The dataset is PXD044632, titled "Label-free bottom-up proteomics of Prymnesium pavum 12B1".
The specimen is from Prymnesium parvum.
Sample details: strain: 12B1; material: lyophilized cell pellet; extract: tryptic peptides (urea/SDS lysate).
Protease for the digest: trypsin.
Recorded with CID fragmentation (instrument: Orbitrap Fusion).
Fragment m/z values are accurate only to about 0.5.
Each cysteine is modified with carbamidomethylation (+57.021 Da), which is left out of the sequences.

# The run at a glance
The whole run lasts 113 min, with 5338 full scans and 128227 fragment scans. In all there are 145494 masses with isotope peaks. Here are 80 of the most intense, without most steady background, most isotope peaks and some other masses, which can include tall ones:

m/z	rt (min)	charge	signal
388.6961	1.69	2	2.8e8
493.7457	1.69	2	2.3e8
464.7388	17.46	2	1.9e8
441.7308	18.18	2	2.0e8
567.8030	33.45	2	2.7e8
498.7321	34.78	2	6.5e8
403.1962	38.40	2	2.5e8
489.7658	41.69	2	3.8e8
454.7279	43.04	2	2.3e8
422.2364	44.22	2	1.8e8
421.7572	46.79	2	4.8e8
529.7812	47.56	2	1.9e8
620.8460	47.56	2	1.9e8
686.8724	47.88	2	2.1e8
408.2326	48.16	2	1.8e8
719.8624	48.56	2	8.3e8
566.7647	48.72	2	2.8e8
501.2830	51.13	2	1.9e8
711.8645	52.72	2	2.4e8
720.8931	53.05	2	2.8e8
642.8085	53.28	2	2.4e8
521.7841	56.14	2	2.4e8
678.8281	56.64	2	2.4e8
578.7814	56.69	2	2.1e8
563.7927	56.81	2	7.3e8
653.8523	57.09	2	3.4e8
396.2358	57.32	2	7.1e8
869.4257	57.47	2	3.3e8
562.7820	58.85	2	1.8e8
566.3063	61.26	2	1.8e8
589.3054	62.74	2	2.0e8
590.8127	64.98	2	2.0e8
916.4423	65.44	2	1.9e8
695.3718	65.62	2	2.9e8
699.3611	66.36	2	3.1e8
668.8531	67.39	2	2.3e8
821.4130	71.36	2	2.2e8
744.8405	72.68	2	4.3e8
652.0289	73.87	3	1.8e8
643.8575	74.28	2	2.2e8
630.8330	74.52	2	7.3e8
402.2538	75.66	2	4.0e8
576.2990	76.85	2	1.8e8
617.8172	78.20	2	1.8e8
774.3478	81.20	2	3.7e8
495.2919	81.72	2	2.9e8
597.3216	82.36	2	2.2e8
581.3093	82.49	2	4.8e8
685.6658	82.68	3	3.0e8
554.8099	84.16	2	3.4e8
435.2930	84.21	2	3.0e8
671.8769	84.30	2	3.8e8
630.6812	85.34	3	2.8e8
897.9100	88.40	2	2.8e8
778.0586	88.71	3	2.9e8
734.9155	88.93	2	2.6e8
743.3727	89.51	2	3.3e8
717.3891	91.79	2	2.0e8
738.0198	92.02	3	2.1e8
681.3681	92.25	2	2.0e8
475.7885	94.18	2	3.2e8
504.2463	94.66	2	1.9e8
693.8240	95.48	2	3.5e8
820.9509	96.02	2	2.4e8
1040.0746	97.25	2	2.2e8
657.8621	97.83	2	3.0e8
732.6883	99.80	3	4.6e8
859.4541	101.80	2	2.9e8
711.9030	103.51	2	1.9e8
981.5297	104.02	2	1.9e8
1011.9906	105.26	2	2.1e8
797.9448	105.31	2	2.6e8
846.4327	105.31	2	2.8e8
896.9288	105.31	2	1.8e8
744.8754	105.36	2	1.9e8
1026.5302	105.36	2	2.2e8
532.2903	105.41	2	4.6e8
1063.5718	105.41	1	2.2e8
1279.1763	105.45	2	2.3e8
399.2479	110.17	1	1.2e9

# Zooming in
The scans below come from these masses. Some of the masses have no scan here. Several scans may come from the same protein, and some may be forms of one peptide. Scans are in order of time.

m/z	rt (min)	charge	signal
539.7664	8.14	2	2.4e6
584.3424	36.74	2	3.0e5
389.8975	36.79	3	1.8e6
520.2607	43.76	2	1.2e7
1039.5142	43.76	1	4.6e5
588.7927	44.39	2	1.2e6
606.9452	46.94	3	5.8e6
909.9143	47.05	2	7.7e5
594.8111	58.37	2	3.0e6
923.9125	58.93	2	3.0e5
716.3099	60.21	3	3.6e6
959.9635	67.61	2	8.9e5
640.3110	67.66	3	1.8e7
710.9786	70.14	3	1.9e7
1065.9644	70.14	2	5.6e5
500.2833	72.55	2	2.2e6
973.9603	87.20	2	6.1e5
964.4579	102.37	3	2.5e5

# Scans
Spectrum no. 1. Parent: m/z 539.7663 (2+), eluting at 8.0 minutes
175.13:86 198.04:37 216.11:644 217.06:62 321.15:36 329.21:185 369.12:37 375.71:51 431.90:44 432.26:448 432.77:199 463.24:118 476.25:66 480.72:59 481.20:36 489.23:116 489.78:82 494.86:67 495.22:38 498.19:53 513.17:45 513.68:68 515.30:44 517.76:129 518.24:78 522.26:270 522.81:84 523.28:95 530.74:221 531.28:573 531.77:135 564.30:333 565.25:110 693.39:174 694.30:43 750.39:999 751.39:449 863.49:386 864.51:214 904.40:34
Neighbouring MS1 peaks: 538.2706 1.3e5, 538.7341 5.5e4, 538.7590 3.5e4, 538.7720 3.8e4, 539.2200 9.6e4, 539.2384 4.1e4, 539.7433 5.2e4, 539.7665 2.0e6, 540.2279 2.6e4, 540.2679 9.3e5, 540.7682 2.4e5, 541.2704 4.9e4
Possible identities:
- TNLGETCKR (prob. 0.99)
Peak annotations:
175.13  y1
463.24  y3
564.30  y4
693.39  y5
750.39  y6
375.71  y6++
863.49  y7
432.26  y7++
489.23  y8++
216.11  b2
329.21  b3
515.30  b5
904.40  b8
198.04  b2-H2O
369.12  b4-NH3
498.19  b5-NH3
530.74  precursor-H2O++
565.25  y4 isotope
694.30  y5 isotope
751.39  y6 isotope
864.51  y7 isotope

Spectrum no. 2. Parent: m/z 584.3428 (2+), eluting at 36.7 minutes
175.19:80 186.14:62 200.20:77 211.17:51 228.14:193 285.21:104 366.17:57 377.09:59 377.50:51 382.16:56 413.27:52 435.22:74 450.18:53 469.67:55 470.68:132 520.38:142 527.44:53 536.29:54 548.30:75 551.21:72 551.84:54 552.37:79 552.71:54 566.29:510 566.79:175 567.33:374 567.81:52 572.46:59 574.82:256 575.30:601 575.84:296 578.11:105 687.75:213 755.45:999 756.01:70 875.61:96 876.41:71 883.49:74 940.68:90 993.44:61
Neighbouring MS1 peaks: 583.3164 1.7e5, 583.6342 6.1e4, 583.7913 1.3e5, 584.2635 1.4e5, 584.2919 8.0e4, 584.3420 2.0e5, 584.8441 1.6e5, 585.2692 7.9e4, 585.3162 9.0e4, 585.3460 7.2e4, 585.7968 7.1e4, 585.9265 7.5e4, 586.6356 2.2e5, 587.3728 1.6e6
Possible identities:
- NLGKPVALAER (prob. 0.99)
Peak annotations:
175.19  y1
755.45  y7
883.49  y8
940.68  y9
470.68  y9++
527.44  y10++
228.14  b2
285.21  b3
413.27  b4
211.17  b2-NH3
200.20  a2
575.30  precursor-H2O++

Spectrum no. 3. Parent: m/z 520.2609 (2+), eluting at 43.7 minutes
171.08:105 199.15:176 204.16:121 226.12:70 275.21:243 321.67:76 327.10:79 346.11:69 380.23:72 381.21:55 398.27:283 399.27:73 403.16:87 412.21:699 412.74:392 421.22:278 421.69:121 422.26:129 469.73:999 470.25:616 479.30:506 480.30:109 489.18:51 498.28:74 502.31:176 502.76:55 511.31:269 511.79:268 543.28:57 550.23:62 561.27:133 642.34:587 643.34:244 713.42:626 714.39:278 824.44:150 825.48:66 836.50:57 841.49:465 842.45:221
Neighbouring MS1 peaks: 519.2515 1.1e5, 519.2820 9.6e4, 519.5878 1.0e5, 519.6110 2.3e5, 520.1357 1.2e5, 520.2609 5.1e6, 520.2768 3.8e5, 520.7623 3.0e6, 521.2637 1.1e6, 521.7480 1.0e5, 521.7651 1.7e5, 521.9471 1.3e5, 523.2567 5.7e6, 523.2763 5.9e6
Possible identities:
- TPQAYGFAGK (prob. 0.99)
Peak annotations:
204.16  y2
275.21  y3
422.26  y4
479.30  y5
642.34  y6
321.67  y6++
713.42  y7
841.49  y8
421.22  y8++
469.73  y9++
199.15  b2
327.10  b3
398.27  b4
561.27  b5
836.50  b8
824.44  y8-NH3
380.23  b4-H2O
543.28  b5-H2O
171.08  a2
511.31  precursor-H2O++
399.27  b4 isotope
480.30  y5 isotope
643.34  y6 isotope
714.39  y7 isotope
825.48  y8-NH3 isotope
842.45  y8 isotope

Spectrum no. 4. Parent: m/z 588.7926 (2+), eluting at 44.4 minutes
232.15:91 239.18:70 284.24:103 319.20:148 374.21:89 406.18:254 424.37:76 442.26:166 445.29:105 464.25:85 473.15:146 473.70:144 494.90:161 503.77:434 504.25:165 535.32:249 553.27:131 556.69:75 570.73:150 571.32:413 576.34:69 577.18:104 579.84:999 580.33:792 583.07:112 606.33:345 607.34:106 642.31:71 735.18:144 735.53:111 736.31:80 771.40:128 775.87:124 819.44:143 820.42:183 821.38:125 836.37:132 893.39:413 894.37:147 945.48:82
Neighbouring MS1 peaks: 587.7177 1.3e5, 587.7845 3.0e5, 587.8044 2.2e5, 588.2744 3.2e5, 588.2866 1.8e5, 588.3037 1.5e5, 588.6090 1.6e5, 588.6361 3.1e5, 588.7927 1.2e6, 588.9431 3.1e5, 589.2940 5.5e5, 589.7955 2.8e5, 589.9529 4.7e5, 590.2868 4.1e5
Possible identities:
- GLLGTEAESSGR (prob. 0.99)
Peak annotations:
232.15  y2
319.20  y3
406.18  y4
535.32  y5
606.33  y6
735.18  y7
836.37  y8
893.39  y9
503.77  y10++
284.24  b3
442.26  b5
571.32  b6
642.31  b7
771.40  b8
945.48  b10
494.90  y10-H2O++
424.37  b5-H2O
553.27  b6-H2O
579.84  precursor-H2O++
607.34  y6 isotope
894.37  y9 isotope

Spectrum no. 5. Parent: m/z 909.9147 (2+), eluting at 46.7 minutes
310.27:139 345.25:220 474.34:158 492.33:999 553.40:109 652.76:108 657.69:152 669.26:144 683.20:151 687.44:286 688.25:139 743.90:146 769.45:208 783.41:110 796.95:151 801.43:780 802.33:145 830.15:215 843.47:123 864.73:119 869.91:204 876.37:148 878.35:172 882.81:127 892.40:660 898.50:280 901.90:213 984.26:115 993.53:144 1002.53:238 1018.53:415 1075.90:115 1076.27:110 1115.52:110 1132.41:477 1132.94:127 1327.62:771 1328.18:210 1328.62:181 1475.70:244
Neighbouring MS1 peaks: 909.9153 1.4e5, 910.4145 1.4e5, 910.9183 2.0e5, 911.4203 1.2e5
Possible identities:
- KEDTNVGCNPPDFPTK (prob. 0.90)
Peak annotations:
492.33  y4
801.43  y7
1132.41  y10
474.34  b4
687.44  b6
1018.53  b9
1115.52  b10
1327.62  b12
783.41  y7-H2O
898.50  y8-NH3
669.26  b6-H2O
345.25  y3 or a3
688.25  b6 isotope
802.33  y7 isotope

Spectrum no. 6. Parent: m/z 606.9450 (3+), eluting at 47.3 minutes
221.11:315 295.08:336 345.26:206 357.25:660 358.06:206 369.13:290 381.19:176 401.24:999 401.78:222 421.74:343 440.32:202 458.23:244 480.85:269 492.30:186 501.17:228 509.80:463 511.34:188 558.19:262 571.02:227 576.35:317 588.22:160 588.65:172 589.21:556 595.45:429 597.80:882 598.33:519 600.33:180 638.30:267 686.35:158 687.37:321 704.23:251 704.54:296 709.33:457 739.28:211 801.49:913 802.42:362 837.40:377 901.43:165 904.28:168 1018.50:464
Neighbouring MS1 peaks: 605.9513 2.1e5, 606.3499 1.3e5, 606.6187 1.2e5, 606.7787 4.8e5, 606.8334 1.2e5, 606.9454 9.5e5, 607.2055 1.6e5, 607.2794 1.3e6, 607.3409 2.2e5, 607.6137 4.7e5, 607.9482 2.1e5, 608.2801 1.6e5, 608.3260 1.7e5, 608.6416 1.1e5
Same neutral mass as scan 5, at another charge. Shared peaks include that scan's b6, b9, y4 and y7.
Possible identities:
- KEDTNVGCNPPDFPTK (prob. 0.90)
Peak annotations:
345.26  y3
492.30  y4
704.54  y6
801.49  y7
401.24  y7++
458.23  y8++
588.22  b5
687.37  b6
1018.50  b9
509.80  b9++
686.35  y6-H2O
597.80  b11-H2O++
802.42  y7 isotope

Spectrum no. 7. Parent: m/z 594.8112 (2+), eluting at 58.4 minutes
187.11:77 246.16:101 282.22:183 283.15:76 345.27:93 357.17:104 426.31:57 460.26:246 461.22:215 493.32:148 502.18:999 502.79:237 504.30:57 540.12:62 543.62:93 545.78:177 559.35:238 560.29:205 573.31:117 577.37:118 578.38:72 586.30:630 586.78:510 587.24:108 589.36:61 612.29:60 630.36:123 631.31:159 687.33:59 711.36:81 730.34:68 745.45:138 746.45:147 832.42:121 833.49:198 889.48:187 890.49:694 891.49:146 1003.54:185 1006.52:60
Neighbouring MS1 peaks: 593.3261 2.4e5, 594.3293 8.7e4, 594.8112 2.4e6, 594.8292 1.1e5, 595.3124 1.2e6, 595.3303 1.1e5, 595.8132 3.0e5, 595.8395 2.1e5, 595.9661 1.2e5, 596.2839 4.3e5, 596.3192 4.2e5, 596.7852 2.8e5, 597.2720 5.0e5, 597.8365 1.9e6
Possible identities:
- VSIGSDAVDVAR (prob. 0.99)
Peak annotations:
246.16  y2
345.27  y3
460.26  y4
559.35  y5
745.45  y7
832.42  y8
889.48  y9
502.18  y10++
545.78  y11++
187.11  b2
357.17  b4
282.22  b3-H2O
426.31  b5-H2O
711.36  b8-H2O
630.36  y6 or b7
586.30  precursor-H2O++
586.78  precursor-NH3++

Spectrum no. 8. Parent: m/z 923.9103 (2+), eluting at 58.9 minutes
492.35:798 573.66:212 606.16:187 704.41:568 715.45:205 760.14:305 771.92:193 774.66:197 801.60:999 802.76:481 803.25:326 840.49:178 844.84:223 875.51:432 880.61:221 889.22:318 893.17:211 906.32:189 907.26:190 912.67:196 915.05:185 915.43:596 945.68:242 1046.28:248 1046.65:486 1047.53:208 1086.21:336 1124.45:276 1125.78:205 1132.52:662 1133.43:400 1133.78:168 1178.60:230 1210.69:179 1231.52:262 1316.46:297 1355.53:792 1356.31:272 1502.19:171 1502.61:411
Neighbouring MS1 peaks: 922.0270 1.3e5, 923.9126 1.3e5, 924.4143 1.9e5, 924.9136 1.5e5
Relative to scan 5, the neutral mass is about 27.99 Da heavier. The peaks in common include that scan's y4, y7 and y10. Shifted by that mass: scan 5's b6 to 715.45, b9 to 1046.65, b12 to 1355.53.
Possible identities:
- (fo)-KEDTNVGCNPPDFPTK (prob. 0.70)
- something unlisted (prob. 0.30)
Peak annotations:
492.35  y4
704.41  y6
801.60  y7
915.43  y8
1132.52  y10
1231.52  y11
715.45  b6
1046.65  b9
1355.53  b12
1502.61  b13
915.05  precursor-H2O++
802.76  y7 isotope
1047.53  b9 isotope
1133.43  y10 isotope

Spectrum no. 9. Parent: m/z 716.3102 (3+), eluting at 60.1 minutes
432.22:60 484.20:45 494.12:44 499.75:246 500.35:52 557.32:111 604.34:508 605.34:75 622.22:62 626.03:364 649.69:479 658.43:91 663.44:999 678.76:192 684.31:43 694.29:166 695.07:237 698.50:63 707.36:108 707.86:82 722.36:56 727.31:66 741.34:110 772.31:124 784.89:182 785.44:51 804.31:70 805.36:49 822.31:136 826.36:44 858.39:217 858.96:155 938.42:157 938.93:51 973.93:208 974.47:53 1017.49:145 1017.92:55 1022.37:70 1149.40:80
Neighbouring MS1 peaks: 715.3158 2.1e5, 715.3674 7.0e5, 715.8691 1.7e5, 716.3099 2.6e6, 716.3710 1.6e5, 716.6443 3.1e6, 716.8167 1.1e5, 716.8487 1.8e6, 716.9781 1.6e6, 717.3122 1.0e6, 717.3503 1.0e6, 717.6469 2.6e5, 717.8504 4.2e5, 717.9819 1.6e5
Possible identities:
- ISACM(ox)DQPDDSGLHPFQGR (prob. 0.99)
Peak annotations:
604.34  y5
741.34  y6
499.75  y9++
557.32  y10++
663.44  y12++
727.31  y13++
784.89  y14++
858.39  y15++
938.42  y16++
626.03  y16+++
973.93  y17++
649.69  y17+++
1017.49  y18++
678.76  y18+++
432.22  b4
694.29  b6
822.31  b7
1149.40  b10
772.31  b14++
804.31  b7-H2O
695.07  b13-H2O++
605.34  y5 isotope

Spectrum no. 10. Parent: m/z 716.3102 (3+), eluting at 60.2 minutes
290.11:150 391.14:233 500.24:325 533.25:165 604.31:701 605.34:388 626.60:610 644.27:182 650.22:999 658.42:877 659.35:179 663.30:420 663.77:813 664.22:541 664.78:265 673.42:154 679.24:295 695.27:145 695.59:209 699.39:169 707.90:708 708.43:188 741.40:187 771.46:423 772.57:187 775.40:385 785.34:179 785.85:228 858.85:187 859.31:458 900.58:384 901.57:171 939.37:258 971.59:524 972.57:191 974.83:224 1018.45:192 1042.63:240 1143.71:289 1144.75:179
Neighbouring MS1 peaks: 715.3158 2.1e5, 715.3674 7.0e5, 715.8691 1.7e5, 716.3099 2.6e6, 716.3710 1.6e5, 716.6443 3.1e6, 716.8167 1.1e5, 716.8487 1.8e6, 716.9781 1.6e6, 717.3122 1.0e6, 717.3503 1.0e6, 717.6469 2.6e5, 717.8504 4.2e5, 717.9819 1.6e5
Same precursor as scan 9 and at about the same time. The peaks in common include scan 9's y5, y6, y9++, y12++, y14++ and y15++.
Possible identities:
- ISACM(ox)DQPDDSGLHPFQGR (prob. 0.90)
Peak annotations:
604.31  y5
741.40  y6
500.24  y9++
663.77  y12++
785.34  y14++
858.85  y15++

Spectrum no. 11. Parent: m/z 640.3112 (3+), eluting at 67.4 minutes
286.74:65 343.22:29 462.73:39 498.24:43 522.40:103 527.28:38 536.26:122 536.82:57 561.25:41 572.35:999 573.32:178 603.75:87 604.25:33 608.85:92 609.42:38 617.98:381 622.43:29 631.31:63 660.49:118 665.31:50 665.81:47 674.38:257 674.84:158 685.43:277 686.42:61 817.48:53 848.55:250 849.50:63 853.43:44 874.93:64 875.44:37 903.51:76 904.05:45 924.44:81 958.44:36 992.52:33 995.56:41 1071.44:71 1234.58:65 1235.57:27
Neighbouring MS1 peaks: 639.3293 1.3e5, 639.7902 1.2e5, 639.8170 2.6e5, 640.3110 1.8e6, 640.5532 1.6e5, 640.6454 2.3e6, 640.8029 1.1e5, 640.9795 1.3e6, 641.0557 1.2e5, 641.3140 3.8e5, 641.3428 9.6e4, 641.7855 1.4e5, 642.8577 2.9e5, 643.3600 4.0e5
Possible identities:
- IGDTSNHGAAFYLPEQAK (prob. 0.90)
Peak annotations:
572.35  y5
286.74  y5++
685.43  y6
343.22  y6++
848.55  y7
995.56  y8
498.24  y8++
817.48  y15++
874.93  y16++
903.51  y17++
853.43  b9
924.44  b10
462.73  b10++
1071.44  b11
536.26  b11++
1234.58  b12
617.98  b12++
674.38  b13++
527.28  b11-H2O++
608.85  b12-H2O++
665.31  b13-H2O++
573.32  y5 isotope
686.42  y6 isotope
849.50  y7 isotope
1235.57  b12 isotope

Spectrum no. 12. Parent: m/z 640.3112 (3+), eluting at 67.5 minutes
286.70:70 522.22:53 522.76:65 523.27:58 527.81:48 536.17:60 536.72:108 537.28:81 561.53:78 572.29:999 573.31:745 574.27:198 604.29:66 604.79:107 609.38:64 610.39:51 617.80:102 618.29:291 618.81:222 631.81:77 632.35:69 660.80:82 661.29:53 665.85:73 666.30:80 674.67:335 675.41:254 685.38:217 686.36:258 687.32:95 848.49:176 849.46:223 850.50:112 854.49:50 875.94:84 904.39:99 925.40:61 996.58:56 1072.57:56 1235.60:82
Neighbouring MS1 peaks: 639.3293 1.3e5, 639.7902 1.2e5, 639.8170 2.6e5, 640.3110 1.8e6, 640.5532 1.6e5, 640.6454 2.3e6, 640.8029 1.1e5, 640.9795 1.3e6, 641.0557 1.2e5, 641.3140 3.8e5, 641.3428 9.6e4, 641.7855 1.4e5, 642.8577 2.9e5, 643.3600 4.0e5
Same precursor as scan 11 and at about the same time. Recurring here: scan 11's b11++, b12++, b13++, y5, y5++, y6 and y7.
Possible identities:
- IGDTSNHGAAFYLPEQAK (prob. 0.60)
- something unlisted (prob. 0.40)
Peak annotations:
572.29  y5
286.70  y5++
685.38  y6
848.49  y7
666.30  y12++
536.72  b11++
617.80  b12++
674.67  b13++

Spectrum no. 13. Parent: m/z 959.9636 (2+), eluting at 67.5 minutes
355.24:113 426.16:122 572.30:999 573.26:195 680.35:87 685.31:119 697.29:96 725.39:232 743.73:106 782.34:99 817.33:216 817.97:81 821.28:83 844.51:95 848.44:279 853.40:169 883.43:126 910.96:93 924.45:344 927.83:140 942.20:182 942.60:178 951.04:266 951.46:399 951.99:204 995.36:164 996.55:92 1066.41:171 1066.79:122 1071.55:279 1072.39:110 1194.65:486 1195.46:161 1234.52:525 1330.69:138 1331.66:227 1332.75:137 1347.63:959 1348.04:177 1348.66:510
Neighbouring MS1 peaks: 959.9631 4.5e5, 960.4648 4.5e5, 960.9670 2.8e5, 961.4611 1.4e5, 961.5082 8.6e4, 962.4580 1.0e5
The same neutral mass as scan 11, at another charge and at about the same time. Shared peaks include that scan's b9, b10, b11, b12, y5, y6, y7 and y15++.
Possible identities:
- IGDTSNHGAAFYLPEQAK (prob. 0.99)
Peak annotations:
572.30  y5
685.31  y6
848.44  y7
1066.41  y9
1194.65  y11
1331.66  y12
817.33  y15++
725.39  b7
782.34  b8
853.40  b9
924.45  b10
1071.55  b11
1234.52  b12
1347.63  b13
1330.69  b13-NH3
697.29  a7
951.04  precursor-H2O++
573.26  y5 isotope
1072.39  b11 isotope
1195.46  y11 isotope
1332.75  y12 isotope

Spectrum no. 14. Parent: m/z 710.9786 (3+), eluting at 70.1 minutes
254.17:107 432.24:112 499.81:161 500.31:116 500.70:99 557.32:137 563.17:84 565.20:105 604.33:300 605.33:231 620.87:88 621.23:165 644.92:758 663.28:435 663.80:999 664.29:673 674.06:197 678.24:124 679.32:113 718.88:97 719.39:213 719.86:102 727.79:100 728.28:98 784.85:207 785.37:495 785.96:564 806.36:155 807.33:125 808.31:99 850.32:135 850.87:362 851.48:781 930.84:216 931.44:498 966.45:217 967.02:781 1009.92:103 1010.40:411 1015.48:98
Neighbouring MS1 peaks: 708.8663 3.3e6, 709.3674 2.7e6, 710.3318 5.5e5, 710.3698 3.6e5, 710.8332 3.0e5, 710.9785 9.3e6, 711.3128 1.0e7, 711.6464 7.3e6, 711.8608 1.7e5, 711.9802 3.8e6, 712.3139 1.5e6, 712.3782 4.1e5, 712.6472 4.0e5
Relative to scan 9, the neutral mass is about 15.99 Da lighter. Shared peaks include that scan's b4, y5, y9++, y10++, y12++, y13++ and y14++. Shifted by that mass, divided by the ion's charge: that scan's b6 to 678.24, b7 to 806.36, y15++ to 850.87, y16++ to 930.84, y16+++ to 620.87.
Possible identities:
- ISACMDQPDDSGLHPFQGR (prob. 0.99)
Peak annotations:
604.33  y5
499.81  y9++
557.32  y10++
663.80  y12++
727.79  y13++
784.85  y14++
850.87  y15++
930.84  y16++
620.87  y16+++
1009.92  y18++
432.24  b4
563.17  b5
678.24  b6
806.36  b7
254.17  b3-H2O or y4++

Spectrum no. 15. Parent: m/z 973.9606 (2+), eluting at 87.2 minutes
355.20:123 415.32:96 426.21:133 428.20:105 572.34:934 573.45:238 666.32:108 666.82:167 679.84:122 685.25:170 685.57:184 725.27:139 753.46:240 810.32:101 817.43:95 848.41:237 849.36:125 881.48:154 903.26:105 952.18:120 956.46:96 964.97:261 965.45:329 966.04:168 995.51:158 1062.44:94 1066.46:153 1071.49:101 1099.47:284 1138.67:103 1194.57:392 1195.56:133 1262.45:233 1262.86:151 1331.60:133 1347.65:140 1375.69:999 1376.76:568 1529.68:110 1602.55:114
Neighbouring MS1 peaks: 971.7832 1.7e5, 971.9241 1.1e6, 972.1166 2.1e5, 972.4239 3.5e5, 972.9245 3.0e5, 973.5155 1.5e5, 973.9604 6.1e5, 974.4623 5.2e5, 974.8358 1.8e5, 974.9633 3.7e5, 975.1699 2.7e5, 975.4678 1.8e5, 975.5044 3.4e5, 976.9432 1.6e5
Relative to scan 13, the neutral mass is about 27.99 Da heavier. The peaks in common include that scan's y5, y6, y7, y9, y11, y12 and y15++. Shifted by that mass: scan 13's b7 to 753.46, b8 to 810.32, b9 to 881.48, b10 to 952.18, b11 to 1099.47.
Possible identities:
- (fo)-IGDTSNHGAAFYLPEQAK (prob. 0.85)
- something unlisted (prob. 0.15)
Peak annotations:
572.34  y5
685.57  y6
848.41  y7
995.51  y8
1066.46  y9
1194.57  y11
1331.60  y12
666.82  y12++
817.43  y15++
415.32  b4
753.46  b7
810.32  b8
881.48  b9
952.18  b10
1099.47  b11
1262.45  b12
1375.69  b13
725.27  a7
1071.49  a11
1347.65  a13
964.97  precursor-H2O++
573.45  y5 isotope
849.36  y7 isotope
1195.56  y11 isotope
1376.76  b13 isotope

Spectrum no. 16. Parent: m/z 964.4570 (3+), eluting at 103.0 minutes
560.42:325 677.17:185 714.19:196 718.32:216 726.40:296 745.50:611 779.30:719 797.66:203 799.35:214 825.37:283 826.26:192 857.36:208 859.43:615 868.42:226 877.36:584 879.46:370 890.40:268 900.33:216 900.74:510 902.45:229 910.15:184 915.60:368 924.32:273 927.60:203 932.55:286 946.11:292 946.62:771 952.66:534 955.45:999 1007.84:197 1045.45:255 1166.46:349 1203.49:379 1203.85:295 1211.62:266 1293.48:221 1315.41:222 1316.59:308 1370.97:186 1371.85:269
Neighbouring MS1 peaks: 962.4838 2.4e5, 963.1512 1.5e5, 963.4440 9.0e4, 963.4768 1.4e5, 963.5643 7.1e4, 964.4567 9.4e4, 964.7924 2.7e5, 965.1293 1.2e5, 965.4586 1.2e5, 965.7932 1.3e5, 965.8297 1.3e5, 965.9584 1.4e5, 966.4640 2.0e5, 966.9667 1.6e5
Possible identities:
- MIPQEPM(ox)SLVM(ox)NTAIGTWNGGAGALDGK (prob. 0.45)
- M(ox)IPQEPMSLVM(ox)NTAIGTWNGGAGALDGK (prob. 0.25)
- M(ox)IPQEPM(ox)SLVMNTAIGTWNGGAGALDGK (prob. 0.20)
These differ only in where the modification sits.
Peak annotations for the first candidate:
560.42  y6
745.50  y9
859.43  y10
1045.45  y11
1203.49  y13
1316.59  y14
1211.62  y24++
924.32  b17++
1166.46  b22++
1371.85  y27-H2O++
825.37  b7-H2O
779.30  b14-H2O++
902.45  a8
826.26  b7-H2O isotope

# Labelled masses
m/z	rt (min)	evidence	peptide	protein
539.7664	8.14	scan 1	TNLGETCKR	GH16 domain-containing protein (A0AB34JIR1)
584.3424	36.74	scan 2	NLGKPVALAER	Imidazole glycerol phosphate synthase hisHF (A0AB34J075)
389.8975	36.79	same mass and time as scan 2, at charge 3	NLGKPVALAER	Imidazole glycerol phosphate synthase hisHF (A0AB34J075)
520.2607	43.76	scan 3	TPQAYGFAGK	GH16 domain-containing protein (A0AB34JIR1)
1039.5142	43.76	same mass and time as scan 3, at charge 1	TPQAYGFAGK	GH16 domain-containing protein (A0AB34JIR1)
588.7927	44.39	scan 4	GLLGTEAESSGR	SART-1 family protein (A0AB34JEE4)
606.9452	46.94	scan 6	KEDTNVGCNPPDFPTK	GH16 domain-containing protein (A0AB34JIR1)
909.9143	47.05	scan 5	KEDTNVGCNPPDFPTK	GH16 domain-containing protein (A0AB34JIR1)
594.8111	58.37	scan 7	VSIGSDAVDVAR	Imidazole glycerol phosphate synthase hisHF (A0AB34J075)
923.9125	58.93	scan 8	(fo)-KEDTNVGCNPPDFPTK (uncertain)	GH16 domain-containing protein (A0AB34JIR1), if the peptide is right
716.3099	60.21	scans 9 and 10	ISACM(ox)DQPDDSGLHPFQGR	GH16 domain-containing protein (A0AB34JIR1)
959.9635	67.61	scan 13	IGDTSNHGAAFYLPEQAK	GH16 domain-containing protein (A0AB34JIR1)
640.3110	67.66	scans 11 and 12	IGDTSNHGAAFYLPEQAK	GH16 domain-containing protein (A0AB34JIR1)
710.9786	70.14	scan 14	ISACMDQPDDSGLHPFQGR	GH16 domain-containing protein (A0AB34JIR1)
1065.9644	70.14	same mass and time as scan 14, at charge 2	ISACMDQPDDSGLHPFQGR	GH16 domain-containing protein (A0AB34JIR1)
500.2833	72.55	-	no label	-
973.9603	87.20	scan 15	(fo)-IGDTSNHGAAFYLPEQAK	GH16 domain-containing protein (A0AB34JIR1)
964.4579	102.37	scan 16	MIPQEPM(ox)SLVM(ox)NTAIGTWNGGAGALDGK (site uncertain)	GH16 domain-containing protein (A0AB34JIR1)

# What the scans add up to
- Scans 1, 3, 5, 6, 9, 10, 11, 13, 14, 15 and 16: 6 peptides of GH16 domain-containing protein (AB1Y20_021127, A0AB34JIR1). These scans cover residues 63-80, 192-210, 349-357, 362-389, 406-421 and 474-483 of its 564 residues. Scans 8 and 12 may belong here too.
- Scans 2 and 7: 2 peptides of Imidazole glycerol phosphate synthase hisHF (AB1Y20_005915, A0AB34J075). These scans cover residues 269-279 and 355-366 of its 547 residues.